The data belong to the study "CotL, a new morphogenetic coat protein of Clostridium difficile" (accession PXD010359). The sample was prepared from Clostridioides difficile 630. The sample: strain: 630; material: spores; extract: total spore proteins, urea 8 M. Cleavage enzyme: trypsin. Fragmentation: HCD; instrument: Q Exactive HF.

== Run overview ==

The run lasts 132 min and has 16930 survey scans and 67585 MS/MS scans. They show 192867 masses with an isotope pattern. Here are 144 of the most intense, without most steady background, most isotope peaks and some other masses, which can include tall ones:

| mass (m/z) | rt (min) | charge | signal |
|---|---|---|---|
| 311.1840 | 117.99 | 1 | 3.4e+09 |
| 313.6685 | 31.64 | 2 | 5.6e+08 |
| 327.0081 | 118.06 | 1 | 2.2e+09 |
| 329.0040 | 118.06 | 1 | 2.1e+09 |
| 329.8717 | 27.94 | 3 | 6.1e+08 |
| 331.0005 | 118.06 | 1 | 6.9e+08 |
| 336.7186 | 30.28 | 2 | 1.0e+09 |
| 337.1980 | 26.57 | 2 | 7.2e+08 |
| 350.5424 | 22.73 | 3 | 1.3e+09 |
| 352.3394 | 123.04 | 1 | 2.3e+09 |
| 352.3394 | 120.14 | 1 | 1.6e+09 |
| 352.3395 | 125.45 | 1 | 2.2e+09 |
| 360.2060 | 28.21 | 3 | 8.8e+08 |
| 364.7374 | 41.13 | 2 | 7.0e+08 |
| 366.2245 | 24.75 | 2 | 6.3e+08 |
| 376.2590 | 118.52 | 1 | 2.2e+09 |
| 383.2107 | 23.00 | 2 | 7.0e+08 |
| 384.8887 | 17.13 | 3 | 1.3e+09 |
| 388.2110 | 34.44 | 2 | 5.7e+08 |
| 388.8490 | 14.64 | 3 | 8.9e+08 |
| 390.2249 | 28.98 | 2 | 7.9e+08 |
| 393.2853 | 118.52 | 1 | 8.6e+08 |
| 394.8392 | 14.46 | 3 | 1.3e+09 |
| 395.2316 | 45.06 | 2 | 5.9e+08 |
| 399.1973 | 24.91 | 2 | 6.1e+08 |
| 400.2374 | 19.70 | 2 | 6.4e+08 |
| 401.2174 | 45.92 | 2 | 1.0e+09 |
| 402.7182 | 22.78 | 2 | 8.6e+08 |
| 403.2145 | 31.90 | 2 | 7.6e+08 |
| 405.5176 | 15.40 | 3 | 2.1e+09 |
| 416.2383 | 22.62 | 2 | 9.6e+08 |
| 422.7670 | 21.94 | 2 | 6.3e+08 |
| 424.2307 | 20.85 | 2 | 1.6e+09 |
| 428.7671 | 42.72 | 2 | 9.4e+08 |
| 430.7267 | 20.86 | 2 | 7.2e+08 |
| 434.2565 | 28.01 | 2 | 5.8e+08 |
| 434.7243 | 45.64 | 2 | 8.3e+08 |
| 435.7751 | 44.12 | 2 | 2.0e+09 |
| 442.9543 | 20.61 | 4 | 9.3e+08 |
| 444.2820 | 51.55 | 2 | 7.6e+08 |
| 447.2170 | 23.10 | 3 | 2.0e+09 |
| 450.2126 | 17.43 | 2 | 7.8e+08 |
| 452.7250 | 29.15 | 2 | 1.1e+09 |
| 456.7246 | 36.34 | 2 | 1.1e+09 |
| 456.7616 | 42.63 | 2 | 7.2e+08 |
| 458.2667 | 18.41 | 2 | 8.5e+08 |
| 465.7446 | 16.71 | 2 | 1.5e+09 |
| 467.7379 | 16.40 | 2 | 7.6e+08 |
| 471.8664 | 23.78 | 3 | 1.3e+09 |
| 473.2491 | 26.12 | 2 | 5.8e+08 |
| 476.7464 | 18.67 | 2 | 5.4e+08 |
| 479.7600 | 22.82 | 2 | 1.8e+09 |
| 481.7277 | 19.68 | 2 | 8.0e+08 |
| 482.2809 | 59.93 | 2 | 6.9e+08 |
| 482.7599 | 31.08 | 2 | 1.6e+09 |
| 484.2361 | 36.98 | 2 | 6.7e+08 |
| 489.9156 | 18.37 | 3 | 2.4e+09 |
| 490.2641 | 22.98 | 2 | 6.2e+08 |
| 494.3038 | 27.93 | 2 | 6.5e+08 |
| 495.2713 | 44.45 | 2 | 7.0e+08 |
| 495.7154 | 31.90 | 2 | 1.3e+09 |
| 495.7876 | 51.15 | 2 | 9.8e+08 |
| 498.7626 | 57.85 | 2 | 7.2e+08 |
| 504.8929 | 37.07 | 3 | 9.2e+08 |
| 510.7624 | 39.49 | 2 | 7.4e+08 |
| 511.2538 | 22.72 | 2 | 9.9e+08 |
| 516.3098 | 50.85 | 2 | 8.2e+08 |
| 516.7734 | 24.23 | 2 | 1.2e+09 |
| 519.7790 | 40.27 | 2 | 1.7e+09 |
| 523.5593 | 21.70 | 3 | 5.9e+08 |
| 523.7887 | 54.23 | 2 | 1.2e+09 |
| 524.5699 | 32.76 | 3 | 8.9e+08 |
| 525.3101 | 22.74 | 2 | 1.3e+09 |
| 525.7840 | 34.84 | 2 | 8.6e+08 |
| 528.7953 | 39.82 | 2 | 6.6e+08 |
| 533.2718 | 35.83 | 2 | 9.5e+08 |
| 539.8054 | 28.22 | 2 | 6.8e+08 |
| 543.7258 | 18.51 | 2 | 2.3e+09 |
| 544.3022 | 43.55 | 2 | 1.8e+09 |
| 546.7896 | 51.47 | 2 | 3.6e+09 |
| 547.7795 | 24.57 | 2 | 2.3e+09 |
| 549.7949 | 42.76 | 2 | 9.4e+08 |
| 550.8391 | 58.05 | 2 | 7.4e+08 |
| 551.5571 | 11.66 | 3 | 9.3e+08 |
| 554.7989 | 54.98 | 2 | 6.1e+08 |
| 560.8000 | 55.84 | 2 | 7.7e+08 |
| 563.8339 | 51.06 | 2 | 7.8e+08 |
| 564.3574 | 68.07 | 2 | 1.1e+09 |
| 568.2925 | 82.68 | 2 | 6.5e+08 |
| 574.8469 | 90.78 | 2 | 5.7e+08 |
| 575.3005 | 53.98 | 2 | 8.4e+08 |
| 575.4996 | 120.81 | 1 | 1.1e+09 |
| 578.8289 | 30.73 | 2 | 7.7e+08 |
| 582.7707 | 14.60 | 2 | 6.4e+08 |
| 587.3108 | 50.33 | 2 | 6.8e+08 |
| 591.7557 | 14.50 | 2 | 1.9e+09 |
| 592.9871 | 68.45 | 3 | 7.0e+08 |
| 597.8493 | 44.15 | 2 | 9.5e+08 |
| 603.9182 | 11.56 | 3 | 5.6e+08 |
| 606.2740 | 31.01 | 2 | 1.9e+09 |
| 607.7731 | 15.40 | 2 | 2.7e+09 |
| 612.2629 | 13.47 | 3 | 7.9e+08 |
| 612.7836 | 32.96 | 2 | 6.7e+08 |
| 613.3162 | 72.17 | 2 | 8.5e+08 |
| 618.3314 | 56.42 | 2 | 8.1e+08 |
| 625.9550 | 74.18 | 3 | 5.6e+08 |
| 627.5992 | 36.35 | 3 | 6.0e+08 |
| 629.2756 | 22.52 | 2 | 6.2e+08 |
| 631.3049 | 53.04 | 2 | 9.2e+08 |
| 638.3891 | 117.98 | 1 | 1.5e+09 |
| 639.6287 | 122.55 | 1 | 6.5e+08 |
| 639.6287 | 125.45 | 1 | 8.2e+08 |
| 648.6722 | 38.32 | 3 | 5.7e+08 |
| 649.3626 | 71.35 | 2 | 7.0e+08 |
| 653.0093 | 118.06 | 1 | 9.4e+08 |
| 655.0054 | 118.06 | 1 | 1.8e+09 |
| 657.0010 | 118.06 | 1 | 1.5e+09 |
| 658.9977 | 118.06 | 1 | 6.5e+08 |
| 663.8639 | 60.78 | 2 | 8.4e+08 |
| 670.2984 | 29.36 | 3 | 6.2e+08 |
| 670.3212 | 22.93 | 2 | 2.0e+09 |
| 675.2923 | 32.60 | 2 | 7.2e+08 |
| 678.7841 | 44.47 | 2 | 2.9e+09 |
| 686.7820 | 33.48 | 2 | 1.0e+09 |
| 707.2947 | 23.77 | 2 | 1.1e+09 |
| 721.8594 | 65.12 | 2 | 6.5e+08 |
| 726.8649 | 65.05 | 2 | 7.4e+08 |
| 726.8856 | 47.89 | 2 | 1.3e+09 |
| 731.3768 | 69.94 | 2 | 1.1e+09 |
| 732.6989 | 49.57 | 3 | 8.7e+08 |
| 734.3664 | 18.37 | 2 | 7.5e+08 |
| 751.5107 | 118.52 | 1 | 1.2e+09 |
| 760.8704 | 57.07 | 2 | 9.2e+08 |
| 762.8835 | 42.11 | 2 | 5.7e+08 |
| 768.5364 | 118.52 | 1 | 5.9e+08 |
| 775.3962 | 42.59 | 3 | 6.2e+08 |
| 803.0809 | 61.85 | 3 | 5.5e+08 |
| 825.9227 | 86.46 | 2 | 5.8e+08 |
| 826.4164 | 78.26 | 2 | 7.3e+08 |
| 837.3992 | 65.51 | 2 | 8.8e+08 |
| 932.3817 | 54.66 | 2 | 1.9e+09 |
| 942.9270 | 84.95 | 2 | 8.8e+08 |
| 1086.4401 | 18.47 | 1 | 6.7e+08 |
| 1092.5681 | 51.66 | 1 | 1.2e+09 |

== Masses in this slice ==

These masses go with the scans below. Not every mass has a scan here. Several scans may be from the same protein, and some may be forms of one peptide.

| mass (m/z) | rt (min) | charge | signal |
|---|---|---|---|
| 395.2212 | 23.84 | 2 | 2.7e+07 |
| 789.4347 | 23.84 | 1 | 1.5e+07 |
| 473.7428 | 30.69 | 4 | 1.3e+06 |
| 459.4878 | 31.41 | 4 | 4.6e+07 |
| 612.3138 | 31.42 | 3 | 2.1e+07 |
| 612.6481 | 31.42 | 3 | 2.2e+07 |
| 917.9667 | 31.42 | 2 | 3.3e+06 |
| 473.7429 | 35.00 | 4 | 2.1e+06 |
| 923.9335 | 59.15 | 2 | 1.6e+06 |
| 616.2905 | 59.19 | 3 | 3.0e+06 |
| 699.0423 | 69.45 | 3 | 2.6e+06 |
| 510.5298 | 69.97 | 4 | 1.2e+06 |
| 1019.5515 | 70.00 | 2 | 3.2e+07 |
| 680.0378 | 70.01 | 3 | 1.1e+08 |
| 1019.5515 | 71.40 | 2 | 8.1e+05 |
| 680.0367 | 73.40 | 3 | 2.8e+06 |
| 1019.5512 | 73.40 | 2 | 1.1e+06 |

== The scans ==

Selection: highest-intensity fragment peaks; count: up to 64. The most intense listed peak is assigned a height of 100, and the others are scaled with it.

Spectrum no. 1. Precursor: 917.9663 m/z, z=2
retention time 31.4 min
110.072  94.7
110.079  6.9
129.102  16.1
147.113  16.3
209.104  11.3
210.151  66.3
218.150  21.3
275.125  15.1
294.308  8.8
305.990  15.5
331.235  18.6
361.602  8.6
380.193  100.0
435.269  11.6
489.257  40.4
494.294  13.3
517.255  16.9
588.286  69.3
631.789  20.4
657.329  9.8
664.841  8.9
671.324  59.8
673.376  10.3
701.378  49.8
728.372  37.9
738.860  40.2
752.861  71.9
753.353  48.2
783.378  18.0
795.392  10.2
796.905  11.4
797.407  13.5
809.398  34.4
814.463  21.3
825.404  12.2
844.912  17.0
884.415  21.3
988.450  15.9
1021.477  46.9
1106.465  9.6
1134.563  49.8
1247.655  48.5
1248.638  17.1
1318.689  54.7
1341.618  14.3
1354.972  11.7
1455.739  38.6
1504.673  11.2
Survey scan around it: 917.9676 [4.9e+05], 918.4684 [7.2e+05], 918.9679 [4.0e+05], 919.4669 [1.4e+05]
Sequence: IEHHAILHTC(cam)EYLAK (very strong)
From: Cysteine desulfurase IscS (iscS2, Q18BE4)
Identified fragments: 110.072 [immonium H] | 129.102 [y1-18] | 147.113 [y1] | 209.104 [internal-HA] | 218.150 [y2] | 275.125 [internal-HH] | 331.235 [y3] | 380.193 [b3] | 435.269 [internal-HAIL] | 489.257 [a4] | 494.294 [y4] | 517.255 [b4] | 588.286 [b5] | 671.324 [b11^2+] | 673.376 [a6] | 701.378 [b6] | 728.372 [y12^2+] | 752.861 [b12^2+] | 783.378 [y6] | 796.905 [y13^2+] | 797.407 [y13^2+ 13C] | 809.398 [b13^2+] | 814.463 [b7] | 844.912 [b14^2+] | 884.415 [y7] | 1021.477 [y8] | 1134.563 [y9] | 1247.655 [y10] | 1318.689 [y11] | 1341.618 [b11] | 1455.739 [y12] | 1504.673 [b12]

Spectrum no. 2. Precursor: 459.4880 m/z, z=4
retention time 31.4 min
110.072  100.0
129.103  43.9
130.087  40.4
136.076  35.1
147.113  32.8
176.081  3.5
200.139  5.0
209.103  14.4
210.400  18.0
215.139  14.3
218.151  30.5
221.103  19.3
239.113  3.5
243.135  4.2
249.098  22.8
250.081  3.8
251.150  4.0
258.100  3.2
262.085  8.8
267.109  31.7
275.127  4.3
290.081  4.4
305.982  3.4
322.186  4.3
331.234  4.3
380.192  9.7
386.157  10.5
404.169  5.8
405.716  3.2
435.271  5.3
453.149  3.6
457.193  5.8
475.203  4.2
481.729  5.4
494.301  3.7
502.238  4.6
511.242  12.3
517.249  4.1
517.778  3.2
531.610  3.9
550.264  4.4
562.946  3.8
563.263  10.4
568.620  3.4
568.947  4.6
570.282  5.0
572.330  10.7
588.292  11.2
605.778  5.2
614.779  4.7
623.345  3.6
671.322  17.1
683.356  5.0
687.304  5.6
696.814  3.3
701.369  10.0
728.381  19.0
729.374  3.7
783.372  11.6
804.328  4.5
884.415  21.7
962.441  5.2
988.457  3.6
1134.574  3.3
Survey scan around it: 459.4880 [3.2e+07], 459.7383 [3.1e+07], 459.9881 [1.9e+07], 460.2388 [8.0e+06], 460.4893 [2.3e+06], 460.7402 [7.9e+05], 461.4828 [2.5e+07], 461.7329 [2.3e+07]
The same neutral mass as scan 1, at another charge and at about the same time. Recurring here: scan 1's y1, y2, y3, y4, y6, y7, y9 and y12^2+.
Sequence: IEHHAILHTC(cam)EYLAK (very strong)
From: Cysteine desulfurase IscS (iscS2, Q18BE4)
Identified fragments: 110.072 [immonium H] | 129.103 [y1-18] | 130.087 [y1-17] | 136.076 [immonium Y] | 147.113 [y1] | 200.139 [y2-18] | 209.103 [internal-HA] | 215.139 [a2] | 218.151 [y2] | 221.103 [internal-HT-18] | 239.113 [internal-HT] | 243.135 [b2] | 249.098 [internal-EH-18] | 251.150 [internal-LH] | 262.085 [internal-TC(cam)] | 267.109 [internal-EH] | 275.127 [internal-HH] | 290.081 [internal-C(cam)E] | 322.186 [internal-HAI] | 331.234 [y3] | 380.192 [b3] | 386.157 [internal-EHH-18] | 404.169 [internal-EHH] | 435.271 [internal-HAIL] | 475.203 [internal-EHHA] | 494.301 [y4] | 502.238 [b12^3+] | 511.242 [y8^2+] | 517.249 [b4] | 517.778 [b9-18^2+] | 531.610 [y13^3+] | 570.282 [b5-18] | 588.292 [b5] | 623.345 [y5] | 671.322 [b11^2+] | 683.356 [b6-18] | 701.369 [b6] | 728.381 [y12^2+] | 783.372 [y6] | 884.415 [y7] | 1134.574 [y9]

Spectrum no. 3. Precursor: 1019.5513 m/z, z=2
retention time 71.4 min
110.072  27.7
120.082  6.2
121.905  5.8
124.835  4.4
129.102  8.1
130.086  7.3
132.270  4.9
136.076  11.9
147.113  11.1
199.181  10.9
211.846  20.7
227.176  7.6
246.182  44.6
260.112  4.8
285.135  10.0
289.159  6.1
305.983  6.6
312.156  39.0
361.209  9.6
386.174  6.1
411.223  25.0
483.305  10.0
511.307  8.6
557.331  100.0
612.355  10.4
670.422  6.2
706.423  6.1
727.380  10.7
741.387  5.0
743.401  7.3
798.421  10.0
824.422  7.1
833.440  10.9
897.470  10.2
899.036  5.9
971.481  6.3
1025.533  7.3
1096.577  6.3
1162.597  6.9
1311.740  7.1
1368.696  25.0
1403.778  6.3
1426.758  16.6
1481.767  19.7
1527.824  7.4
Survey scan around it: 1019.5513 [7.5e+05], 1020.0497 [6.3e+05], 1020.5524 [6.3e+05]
Sequence: ILFHTDAVQATGNIPVDVK (very strong)
From: Cysteine desulfurase IscS (iscS2, Q18BE4)
Identified fragments: 110.072 [immonium H] | 120.082 [immonium F] | 129.102 [y1-18] | 130.086 [y1-17] | 147.113 [y1] | 199.181 [a2] | 227.176 [b2] | 246.182 [y2] | 285.135 [internal-FH] | 312.156 [internal-PVD] | 361.209 [y3] | 411.223 [internal-PVDV] | 511.307 [b4] | 557.331 [y5] | 612.355 [b5] | 670.422 [y6] | 727.380 [b6] | 741.387 [b14^2+] | 798.421 [b7] | 824.422 [y16-17^2+] | 897.470 [b8] | 1025.533 [b9] | 1096.577 [b10] | 1311.740 [y13] | 1368.696 [b13] | 1426.758 [y14] | 1481.767 [b14] | 1527.824 [y15]

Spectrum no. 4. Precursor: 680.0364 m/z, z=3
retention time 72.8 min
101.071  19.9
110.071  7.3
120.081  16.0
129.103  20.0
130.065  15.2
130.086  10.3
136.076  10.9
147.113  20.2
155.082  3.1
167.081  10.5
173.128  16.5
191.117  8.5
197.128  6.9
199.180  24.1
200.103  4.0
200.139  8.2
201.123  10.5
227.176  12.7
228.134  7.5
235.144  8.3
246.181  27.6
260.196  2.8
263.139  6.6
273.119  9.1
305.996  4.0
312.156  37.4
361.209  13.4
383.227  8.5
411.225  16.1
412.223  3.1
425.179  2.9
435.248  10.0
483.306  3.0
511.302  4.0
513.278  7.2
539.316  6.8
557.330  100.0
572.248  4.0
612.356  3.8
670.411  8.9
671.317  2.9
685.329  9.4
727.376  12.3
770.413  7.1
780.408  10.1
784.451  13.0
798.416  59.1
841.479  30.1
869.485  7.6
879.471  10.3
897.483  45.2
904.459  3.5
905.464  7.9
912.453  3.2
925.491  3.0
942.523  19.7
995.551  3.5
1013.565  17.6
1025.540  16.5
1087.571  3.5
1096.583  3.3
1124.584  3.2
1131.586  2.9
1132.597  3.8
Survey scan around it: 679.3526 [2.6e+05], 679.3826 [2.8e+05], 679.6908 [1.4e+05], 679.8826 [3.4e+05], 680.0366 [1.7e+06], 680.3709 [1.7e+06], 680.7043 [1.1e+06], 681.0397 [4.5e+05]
The same neutral mass as scan 3, in a different charge state. Recurring here: that scan's b8, b9, b10, y1, y2, y3, y5 and y6.
Sequence: ILFHTDAVQATGNIPVDVK (very strong)
From: Cysteine desulfurase IscS (iscS2, Q18BE4)
Identified fragments: 101.071 [immonium Q] | 110.071 [immonium H] | 120.081 [immonium F] | 129.103 [y1-18] | 130.086 [y1-17] | 147.113 [y1] | 197.128 [internal-PV] | 199.180 [a2] | 200.103 [internal-QA] | 200.139 [internal-VQ-28] | 227.176 [b2] | 228.134 [internal-VQ] | 246.181 [y2] | 273.119 [internal-TGN] | 312.156 [internal-PVD] | 361.209 [y3] | 411.225 [internal-PVDV] | 425.179 [internal-HTDA] | 483.306 [a4] | 511.302 [b4] | 513.278 [b9^2+] | 539.316 [y5-18] | 557.330 [y5] | 612.356 [b5] | 670.411 [y6] | 727.376 [b6] | 780.408 [b7-18] | 784.451 [y7] | 798.416 [b7] | 841.479 [y8] | 869.485 [a8] | 879.471 [b8-18] | 897.483 [b8] | 925.491 [y9-17] | 942.523 [y9] | 995.551 [y10-18] | 1013.565 [y10] | 1025.540 [b9] | 1096.583 [b10] | 1124.584 [y11-17]

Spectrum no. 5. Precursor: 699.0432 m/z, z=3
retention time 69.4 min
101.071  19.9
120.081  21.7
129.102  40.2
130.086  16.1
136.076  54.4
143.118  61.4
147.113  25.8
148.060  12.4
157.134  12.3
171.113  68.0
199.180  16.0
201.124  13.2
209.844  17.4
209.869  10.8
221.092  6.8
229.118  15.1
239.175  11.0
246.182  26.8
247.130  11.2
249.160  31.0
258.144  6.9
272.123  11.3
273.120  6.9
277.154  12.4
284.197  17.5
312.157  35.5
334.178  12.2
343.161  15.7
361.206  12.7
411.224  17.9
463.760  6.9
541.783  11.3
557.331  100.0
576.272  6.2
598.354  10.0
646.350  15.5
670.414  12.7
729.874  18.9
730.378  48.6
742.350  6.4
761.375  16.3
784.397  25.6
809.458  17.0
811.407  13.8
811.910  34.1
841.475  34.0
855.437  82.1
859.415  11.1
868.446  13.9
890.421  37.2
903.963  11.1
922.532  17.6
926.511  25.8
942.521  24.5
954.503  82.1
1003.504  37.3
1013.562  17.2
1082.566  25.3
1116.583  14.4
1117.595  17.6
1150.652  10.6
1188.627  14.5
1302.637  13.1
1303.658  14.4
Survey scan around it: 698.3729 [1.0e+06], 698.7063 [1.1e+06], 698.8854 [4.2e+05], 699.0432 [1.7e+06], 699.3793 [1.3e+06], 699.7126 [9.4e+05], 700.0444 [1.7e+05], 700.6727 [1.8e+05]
Compared with scan 3, this peptide measures about 57.02 Da heavier. The peaks in common include scan 3's y1, y2, y3, y5 and y6. Shifted by that mass: scan 3's b2 to 284.197, b6 to 784.397, b7 to 855.437, b8 to 954.503, b9 to 1082.566.
Sequence: (cam)-ILFHTDAVQATGNIPVDVK (strong)
From: Cysteine desulfurase IscS (iscS2, Q18BE4)
Identified fragments: 101.071 [immonium Q] | 120.081 [immonium F] | 129.102 [y1-18] | 130.086 [y1-17] | 143.118 [a1] | 147.113 [y1] | 171.113 [b1] | 246.182 [y2] | 273.120 [internal-TGN] | 284.197 [b2] | 312.157 [internal-PVD] | 361.206 [y3] | 411.224 [internal-PVDV] | 541.783 [b9^2+] | 557.331 [y5] | 670.414 [y6] | 784.397 [b6] | 841.475 [y8] | 855.437 [b7] | 926.511 [a8] | 942.521 [y9] | 954.503 [b8] | 1013.562 [y10] | 1082.566 [b9]

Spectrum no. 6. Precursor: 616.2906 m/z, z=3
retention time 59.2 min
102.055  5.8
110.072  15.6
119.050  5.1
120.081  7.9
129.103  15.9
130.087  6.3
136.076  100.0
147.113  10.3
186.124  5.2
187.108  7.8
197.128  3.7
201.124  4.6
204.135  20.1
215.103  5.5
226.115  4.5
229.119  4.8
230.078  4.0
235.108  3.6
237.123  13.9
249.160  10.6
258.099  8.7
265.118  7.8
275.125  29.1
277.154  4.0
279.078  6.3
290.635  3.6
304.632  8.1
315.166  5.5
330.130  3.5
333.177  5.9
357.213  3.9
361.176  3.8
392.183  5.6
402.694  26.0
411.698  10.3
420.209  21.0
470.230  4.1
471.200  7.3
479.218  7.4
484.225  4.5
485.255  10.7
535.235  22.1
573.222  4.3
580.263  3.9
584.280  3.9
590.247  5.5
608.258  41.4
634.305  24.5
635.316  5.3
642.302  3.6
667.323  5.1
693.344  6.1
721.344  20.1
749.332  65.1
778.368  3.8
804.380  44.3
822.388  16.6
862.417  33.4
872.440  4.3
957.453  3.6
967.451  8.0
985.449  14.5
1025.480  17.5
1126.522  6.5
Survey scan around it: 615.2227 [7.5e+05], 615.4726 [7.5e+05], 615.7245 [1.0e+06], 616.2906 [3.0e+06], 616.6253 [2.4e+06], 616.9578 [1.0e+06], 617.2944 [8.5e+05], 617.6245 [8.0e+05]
Sequence: HHGFEITYLDVDSEGK (very strong)
From: Cysteine desulfurase IscS (iscS2, Q18BE4)
Identified fragments: 102.055 [immonium E] | 110.072 [immonium H] | 120.081 [immonium F] | 129.103 [y1-18] | 130.087 [y1-17] | 136.076 [immonium Y] | 147.113 [y1] | 186.124 [y2-18] | 187.108 [y2-17] | 201.124 [internal-LD-28] | 204.135 [y2] | 215.103 [internal-DV] | 229.119 [internal-LD] | 237.123 [internal-TY-28] | 249.160 [internal-YL-28] | 265.118 [internal-TY] | 275.125 [b2] | 277.154 [internal-YL] | 304.632 [b5^2+] | 315.166 [y3-18] | 330.130 [internal-DVD] | 333.177 [y3] | 361.176 [b6^2+] | 392.183 [internal-YLD] | 402.694 [b7-18^2+] | 411.698 [b7^2+] | 420.209 [y4] | 471.200 [internal-HGFE] | 479.218 [b4] | 484.225 [b8-18^2+] | 535.235 [y5] | 580.263 [a5] | 590.247 [b5-18] | 608.258 [b5] | 634.305 [y6] | 693.344 [a6] | 721.344 [b6] | 749.332 [y7] | 778.368 [y14-17^2+] | 804.380 [b7-18] | 822.388 [b7] | 862.417 [y8] | 957.453 [a8] | 967.451 [b8-18] | 985.449 [b8] | 1025.480 [y9] | 1126.522 [y10]

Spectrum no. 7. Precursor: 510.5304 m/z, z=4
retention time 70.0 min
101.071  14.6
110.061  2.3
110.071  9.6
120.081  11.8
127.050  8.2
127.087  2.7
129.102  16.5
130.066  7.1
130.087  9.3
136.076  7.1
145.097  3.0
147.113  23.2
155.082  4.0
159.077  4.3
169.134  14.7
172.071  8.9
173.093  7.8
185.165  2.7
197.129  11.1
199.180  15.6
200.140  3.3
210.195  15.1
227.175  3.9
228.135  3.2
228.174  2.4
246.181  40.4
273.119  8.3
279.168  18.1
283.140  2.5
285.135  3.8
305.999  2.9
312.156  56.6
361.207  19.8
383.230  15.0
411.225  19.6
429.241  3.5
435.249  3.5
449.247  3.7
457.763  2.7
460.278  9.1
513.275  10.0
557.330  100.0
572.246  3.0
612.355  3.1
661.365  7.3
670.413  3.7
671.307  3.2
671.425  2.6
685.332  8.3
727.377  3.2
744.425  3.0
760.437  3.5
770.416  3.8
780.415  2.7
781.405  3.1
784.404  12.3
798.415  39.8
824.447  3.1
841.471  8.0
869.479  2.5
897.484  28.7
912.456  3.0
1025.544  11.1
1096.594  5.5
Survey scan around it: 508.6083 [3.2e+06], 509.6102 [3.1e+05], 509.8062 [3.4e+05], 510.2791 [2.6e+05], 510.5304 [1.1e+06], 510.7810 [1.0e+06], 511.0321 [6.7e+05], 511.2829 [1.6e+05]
Sequence: ILFHTDAVQATGNIPVDVK with an M+1 precursor (very strong)
From: Cysteine desulfurase IscS (iscS2, Q18BE4)
Identified fragments: 101.071 [immonium Q] | 110.071 [immonium H] | 120.081 [immonium F] | 129.102 [y1-18] | 130.087 [y1-17] | 145.097 [internal-AT-28] | 147.113 [y1] | 155.082 [internal-AT-18] | 159.077 [internal-TG] | 169.134 [internal-PV-28] | 172.071 [internal-GN] | 173.093 [internal-AT] | 197.129 [internal-PV] | 199.180 [a2] | 200.140 [internal-VQ-28] | 227.175 [b2] | 228.135 [internal-VQ] | 246.181 [y2] | 273.119 [internal-TGN] | 279.168 [y5^2+] | 285.135 [internal-FH] | 312.156 [internal-PVD] | 361.207 [y3] | 411.225 [internal-PVDV] | 449.247 [b8^2+] | 460.278 [y4] | 513.275 [b9^2+] | 557.330 [y5] | 612.355 [b5] | 670.413 [y6] | 727.377 [b6] | 770.416 [a7] | 780.415 [b7-18] | 781.405 [b15-17^2+] | 798.415 [b7] | 824.447 [y8-17] | 841.471 [y8] | 897.484 [b8] | 1025.544 [b9]

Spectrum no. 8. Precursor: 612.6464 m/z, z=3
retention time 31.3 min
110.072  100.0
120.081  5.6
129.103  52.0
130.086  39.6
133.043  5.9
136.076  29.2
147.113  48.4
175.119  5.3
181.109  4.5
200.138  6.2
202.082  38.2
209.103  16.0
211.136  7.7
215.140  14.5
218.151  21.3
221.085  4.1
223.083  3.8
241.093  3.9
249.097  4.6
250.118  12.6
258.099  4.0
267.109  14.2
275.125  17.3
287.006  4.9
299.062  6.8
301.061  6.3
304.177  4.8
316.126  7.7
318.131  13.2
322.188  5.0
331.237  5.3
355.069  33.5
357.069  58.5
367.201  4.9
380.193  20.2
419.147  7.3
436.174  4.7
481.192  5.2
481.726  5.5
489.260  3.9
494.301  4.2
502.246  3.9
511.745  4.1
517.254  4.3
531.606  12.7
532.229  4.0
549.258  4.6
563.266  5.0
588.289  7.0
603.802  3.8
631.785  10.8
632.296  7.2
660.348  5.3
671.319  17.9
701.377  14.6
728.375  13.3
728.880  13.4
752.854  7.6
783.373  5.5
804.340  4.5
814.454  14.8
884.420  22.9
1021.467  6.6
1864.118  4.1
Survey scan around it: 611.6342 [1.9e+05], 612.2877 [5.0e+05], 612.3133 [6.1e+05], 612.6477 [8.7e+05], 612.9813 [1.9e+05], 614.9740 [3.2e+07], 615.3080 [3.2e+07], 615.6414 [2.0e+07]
Sequence: IEHHAILHTC(cam)EYLAK with an M+1 precursor (very strong)
From: Cysteine desulfurase IscS (iscS2, Q18BE4)
Identified fragments: 110.072 [immonium H] | 129.103 [y1-18] | 130.086 [y1-17] | 133.043 [immonium C(cam)] | 136.076 [immonium Y] | 147.113 [y1] | 181.109 [internal-HA-28] | 200.138 [y2-18] | 209.103 [internal-HA] | 215.140 [a2] | 218.151 [y2] | 249.097 [internal-EH-18] | 267.109 [internal-EH] | 275.125 [internal-HH] | 322.188 [internal-HAI] | 331.237 [y3] | 380.193 [b3] | 489.260 [a4] | 494.301 [y4] | 502.246 [y8-18^2+] | 517.254 [b4] | 531.606 [y13^3+] | 588.289 [b5] | 671.319 [b11^2+] | 701.377 [b6] | 728.375 [y12^2+] | 728.880 [y12^2+ 13C] | 752.854 [b12^2+] | 783.373 [y6] | 814.454 [b7] | 884.420 [y7] | 1021.467 [y8]

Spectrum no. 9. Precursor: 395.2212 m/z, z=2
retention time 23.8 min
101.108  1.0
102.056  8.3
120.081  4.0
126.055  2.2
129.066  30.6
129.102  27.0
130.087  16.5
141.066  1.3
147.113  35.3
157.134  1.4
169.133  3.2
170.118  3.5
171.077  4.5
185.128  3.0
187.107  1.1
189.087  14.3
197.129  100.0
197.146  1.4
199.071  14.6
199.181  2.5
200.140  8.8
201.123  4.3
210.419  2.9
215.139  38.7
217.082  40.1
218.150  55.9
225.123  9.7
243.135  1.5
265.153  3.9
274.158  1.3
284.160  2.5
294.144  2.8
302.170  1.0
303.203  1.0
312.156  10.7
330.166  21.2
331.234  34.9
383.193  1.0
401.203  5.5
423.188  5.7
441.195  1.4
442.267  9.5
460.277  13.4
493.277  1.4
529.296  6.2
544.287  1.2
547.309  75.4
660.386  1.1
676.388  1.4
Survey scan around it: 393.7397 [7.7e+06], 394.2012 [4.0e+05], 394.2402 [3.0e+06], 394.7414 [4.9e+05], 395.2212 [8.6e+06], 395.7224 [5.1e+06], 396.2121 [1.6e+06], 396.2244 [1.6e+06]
Sequence: EISEIAK (very strong)
From: Cysteine desulfurase IscS (iscS2, Q18BE4)
Identified fragments: 101.108 [immonium K] | 102.056 [a1] | 129.102 [y1-18] | 130.087 [y1-17] | 147.113 [y1] | 157.134 [internal-IA-28] | 185.128 [internal-IA] | 189.087 [internal-SE-28] | 199.071 [internal-SE-18] | 200.140 [y2-18] | 201.123 [y2-17] | 215.139 [a2] | 217.082 [internal-SE] | 218.150 [y2] | 225.123 [b2-18] | 243.135 [b2] | 265.153 [y5-18^2+] | 274.158 [y5^2+] | 302.170 [a3] | 312.156 [b3-18] | 330.166 [b3] | 331.234 [y3] | 401.203 [internal-SEIA] | 441.195 [b4-18] | 442.267 [y4-18] | 460.277 [y4] | 529.296 [y5-18] | 547.309 [y5]

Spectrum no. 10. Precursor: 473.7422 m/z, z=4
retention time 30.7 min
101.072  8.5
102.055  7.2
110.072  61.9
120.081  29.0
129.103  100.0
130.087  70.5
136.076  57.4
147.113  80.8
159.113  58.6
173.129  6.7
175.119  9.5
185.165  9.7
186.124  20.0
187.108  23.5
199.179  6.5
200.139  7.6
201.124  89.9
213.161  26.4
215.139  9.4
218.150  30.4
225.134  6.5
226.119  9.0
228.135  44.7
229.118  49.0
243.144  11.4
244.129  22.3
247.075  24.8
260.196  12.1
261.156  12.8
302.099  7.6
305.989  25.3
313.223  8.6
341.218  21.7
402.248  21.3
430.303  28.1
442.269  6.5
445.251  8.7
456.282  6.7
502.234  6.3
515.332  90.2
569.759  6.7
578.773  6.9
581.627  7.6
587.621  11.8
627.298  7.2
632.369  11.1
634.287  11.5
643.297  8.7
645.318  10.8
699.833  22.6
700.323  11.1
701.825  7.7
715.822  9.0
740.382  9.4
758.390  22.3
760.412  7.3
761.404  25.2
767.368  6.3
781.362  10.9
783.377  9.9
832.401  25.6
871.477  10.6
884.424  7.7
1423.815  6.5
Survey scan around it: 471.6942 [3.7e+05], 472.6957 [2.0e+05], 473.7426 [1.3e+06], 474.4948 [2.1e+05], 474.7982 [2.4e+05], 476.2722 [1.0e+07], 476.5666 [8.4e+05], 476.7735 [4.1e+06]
Sequence: IEH(cam)HAILHTC(cam)EYLAK (very weak); else IEHH(cam)AILHTC(cam)EYLAK (very weak); else (cam)-IEHHAILHTC(cam)EYLAK (very weak)
The doubt is over which residue is modified.
From: Cysteine desulfurase IscS (iscS2, Q18BE4), if the peptide is right
Identified fragments, taking the likeliest candidate: 102.055 [immonium E] | 110.072 [immonium H] | 129.103 [y1-18] | 130.087 [y1-17] | 136.076 [immonium Y] | 147.113 [y1] | 200.139 [y2-18] | 201.124 [y2-17] | 215.139 [a2] | 218.150 [y2] | 313.223 [y3-18] | 502.234 [y8-18^2+] | 627.298 [b5-18] | 645.318 [b5] | 699.833 [b11^2+] | 740.382 [b6-18] | 758.390 [b6] | 781.362 [b12^2+] | 783.377 [y6] | 871.477 [b7] | 884.424 [y7]

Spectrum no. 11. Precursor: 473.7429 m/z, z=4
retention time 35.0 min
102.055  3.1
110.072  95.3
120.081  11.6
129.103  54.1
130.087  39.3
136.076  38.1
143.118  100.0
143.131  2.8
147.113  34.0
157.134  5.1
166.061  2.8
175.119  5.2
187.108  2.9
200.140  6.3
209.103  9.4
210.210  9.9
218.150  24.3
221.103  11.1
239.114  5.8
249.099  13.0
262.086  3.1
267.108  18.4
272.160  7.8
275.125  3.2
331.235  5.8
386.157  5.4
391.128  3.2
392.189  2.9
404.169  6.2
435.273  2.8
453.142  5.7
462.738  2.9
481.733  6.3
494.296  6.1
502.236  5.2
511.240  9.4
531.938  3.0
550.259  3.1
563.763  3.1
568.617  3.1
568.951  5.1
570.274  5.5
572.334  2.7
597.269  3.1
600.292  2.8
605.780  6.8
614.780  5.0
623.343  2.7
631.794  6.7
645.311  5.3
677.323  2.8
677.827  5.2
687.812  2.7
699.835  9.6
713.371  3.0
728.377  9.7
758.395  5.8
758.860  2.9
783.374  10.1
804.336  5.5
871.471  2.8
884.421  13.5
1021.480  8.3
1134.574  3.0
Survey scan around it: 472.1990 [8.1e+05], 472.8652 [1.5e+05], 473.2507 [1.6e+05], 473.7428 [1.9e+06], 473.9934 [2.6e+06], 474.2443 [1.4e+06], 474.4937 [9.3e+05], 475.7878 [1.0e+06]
Sequence: IEH(cam)HAILHTC(cam)EYLAK (very weak); else (cam)-IEHHAILHTC(cam)EYLAK (very weak); else IEHH(cam)AILHTC(cam)EYLAK (very weak)
The doubt is over which residue is modified.
From: Cysteine desulfurase IscS (iscS2, Q18BE4), if the peptide is right
Identified fragments, taking the likeliest candidate: 102.055 [immonium E] | 110.072 [immonium H] | 129.103 [y1-18] | 130.087 [y1-17] | 136.076 [immonium Y] | 147.113 [y1] | 200.140 [y2-18] | 209.103 [internal-HA] | 218.150 [y2] | 221.103 [internal-HT-18] | 239.114 [internal-HT] | 262.086 [internal-TC(cam)] | 331.235 [y3] | 391.128 [internal-TC(cam)E] | 392.189 [y6^2+] | 435.273 [internal-HAIL] | 453.142 [internal-C(cam)EY] | 494.296 [y4] | 502.236 [y8-18^2+] | 511.240 [y8^2+] | 623.343 [y5] | 645.311 [b5] | 699.835 [b11^2+] | 728.377 [y12^2+] | 758.395 [b6] | 783.374 [y6] | 884.421 [y7] | 1021.480 [y8] | 1134.574 [y9]

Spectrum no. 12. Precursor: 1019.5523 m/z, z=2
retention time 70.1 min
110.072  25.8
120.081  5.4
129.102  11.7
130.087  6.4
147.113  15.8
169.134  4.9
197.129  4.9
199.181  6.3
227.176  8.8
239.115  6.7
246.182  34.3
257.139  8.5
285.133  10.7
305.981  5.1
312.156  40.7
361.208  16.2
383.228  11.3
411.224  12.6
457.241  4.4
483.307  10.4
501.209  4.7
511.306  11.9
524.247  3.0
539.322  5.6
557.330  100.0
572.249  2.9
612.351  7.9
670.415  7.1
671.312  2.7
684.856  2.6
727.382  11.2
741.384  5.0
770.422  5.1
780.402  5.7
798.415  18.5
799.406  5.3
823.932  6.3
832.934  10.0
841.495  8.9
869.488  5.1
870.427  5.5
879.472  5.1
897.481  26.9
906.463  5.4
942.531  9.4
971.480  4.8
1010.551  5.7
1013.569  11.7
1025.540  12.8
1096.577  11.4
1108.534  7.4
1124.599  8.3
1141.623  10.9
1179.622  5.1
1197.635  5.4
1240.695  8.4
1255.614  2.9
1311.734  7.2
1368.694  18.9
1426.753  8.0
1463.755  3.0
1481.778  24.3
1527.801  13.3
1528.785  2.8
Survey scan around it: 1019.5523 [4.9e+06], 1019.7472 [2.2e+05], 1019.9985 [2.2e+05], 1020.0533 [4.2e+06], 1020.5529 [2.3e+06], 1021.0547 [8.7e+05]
The same precursor as scan 3. Recurring here: that scan's y1, y2, y3, y5, y6, y13, y14 and y15.
Sequence: ILFHTDAVQATGNIPVDVK (very strong)
From: Cysteine desulfurase IscS (iscS2, Q18BE4)
Identified fragments: 110.072 [immonium H] | 120.081 [immonium F] | 129.102 [y1-18] | 130.087 [y1-17] | 147.113 [y1] | 169.134 [internal-PV-28] | 197.129 [internal-PV] | 199.181 [a2] | 227.176 [b2] | 239.115 [internal-HT] | 246.182 [y2] | 257.139 [internal-FH-28] | 285.133 [internal-FH] | 312.156 [internal-PVD] | 361.208 [y3] | 411.224 [internal-PVDV] | 483.307 [a4] | 501.209 [internal-FHTD] | 511.306 [b4] | 539.322 [y5-18] | 557.330 [y5] | 612.351 [b5] | 670.415 [y6] | 684.856 [b13^2+] | 727.382 [b6] | 741.384 [b14^2+] | 770.422 [a7] | 780.402 [b7-18] | 798.415 [b7] | 823.932 [y16-18^2+] | 832.934 [y16^2+] | 869.488 [a8] | 879.472 [b8-18] | 897.481 [b8] | 906.463 [y17^2+] | 942.531 [y9] | 1010.551 [parent-18^2+] | 1013.569 [y10] | 1025.540 [b9] | 1096.577 [b10] | 1124.599 [y11-17] | 1141.623 [y11] | 1179.622 [b11-18] | 1197.635 [b11] | 1240.695 [y12] | 1311.734 [y13] | 1368.694 [b13] | 1426.753 [y14] | 1463.755 [b14-18] | 1481.778 [b14] | 1527.801 [y15]

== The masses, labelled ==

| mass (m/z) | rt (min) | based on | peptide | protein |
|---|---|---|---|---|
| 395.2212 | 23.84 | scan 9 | EISEIAK | iscS2 |
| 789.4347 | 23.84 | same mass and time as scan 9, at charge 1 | EISEIAK | iscS2 |
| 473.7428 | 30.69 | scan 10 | IEH(cam)HAILHTC(cam)EYLAK (only a guess) | iscS2, if the peptide is right |
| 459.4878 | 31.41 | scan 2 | IEHHAILHTC(cam)EYLAK | iscS2 |
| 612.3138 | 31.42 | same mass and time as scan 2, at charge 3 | IEHHAILHTC(cam)EYLAK | iscS2 |
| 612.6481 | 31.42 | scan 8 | IEHHAILHTC(cam)EYLAK with an M+1 precursor | iscS2 |
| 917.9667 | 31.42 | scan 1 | IEHHAILHTC(cam)EYLAK | iscS2 |
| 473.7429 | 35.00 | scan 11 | IEH(cam)HAILHTC(cam)EYLAK (only a guess) | iscS2, if the peptide is right |
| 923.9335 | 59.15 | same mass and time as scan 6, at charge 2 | HHGFEITYLDVDSEGK | iscS2 |
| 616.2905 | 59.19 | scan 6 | HHGFEITYLDVDSEGK | iscS2 |
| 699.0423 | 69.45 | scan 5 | (cam)-ILFHTDAVQATGNIPVDVK | iscS2 |
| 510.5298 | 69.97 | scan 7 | ILFHTDAVQATGNIPVDVK with an M+1 precursor | iscS2 |
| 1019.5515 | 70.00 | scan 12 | ILFHTDAVQATGNIPVDVK | iscS2 |
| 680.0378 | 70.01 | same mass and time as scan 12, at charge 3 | ILFHTDAVQATGNIPVDVK | iscS2 |
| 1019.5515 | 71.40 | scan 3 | ILFHTDAVQATGNIPVDVK | iscS2 |
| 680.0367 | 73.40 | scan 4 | ILFHTDAVQATGNIPVDVK | iscS2 |
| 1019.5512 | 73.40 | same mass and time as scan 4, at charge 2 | ILFHTDAVQATGNIPVDVK | iscS2 |

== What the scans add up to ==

- Scans 1, 2, 3, 4, 5, 6, 7, 8, 9 and 12: 4 peptides of Cysteine desulfurase IscS (iscS2, Q18BE4). These scans cover residues 100-130, 164-170 and 174-192 of its 397 residues. Scans 10 and 11 may belong here too.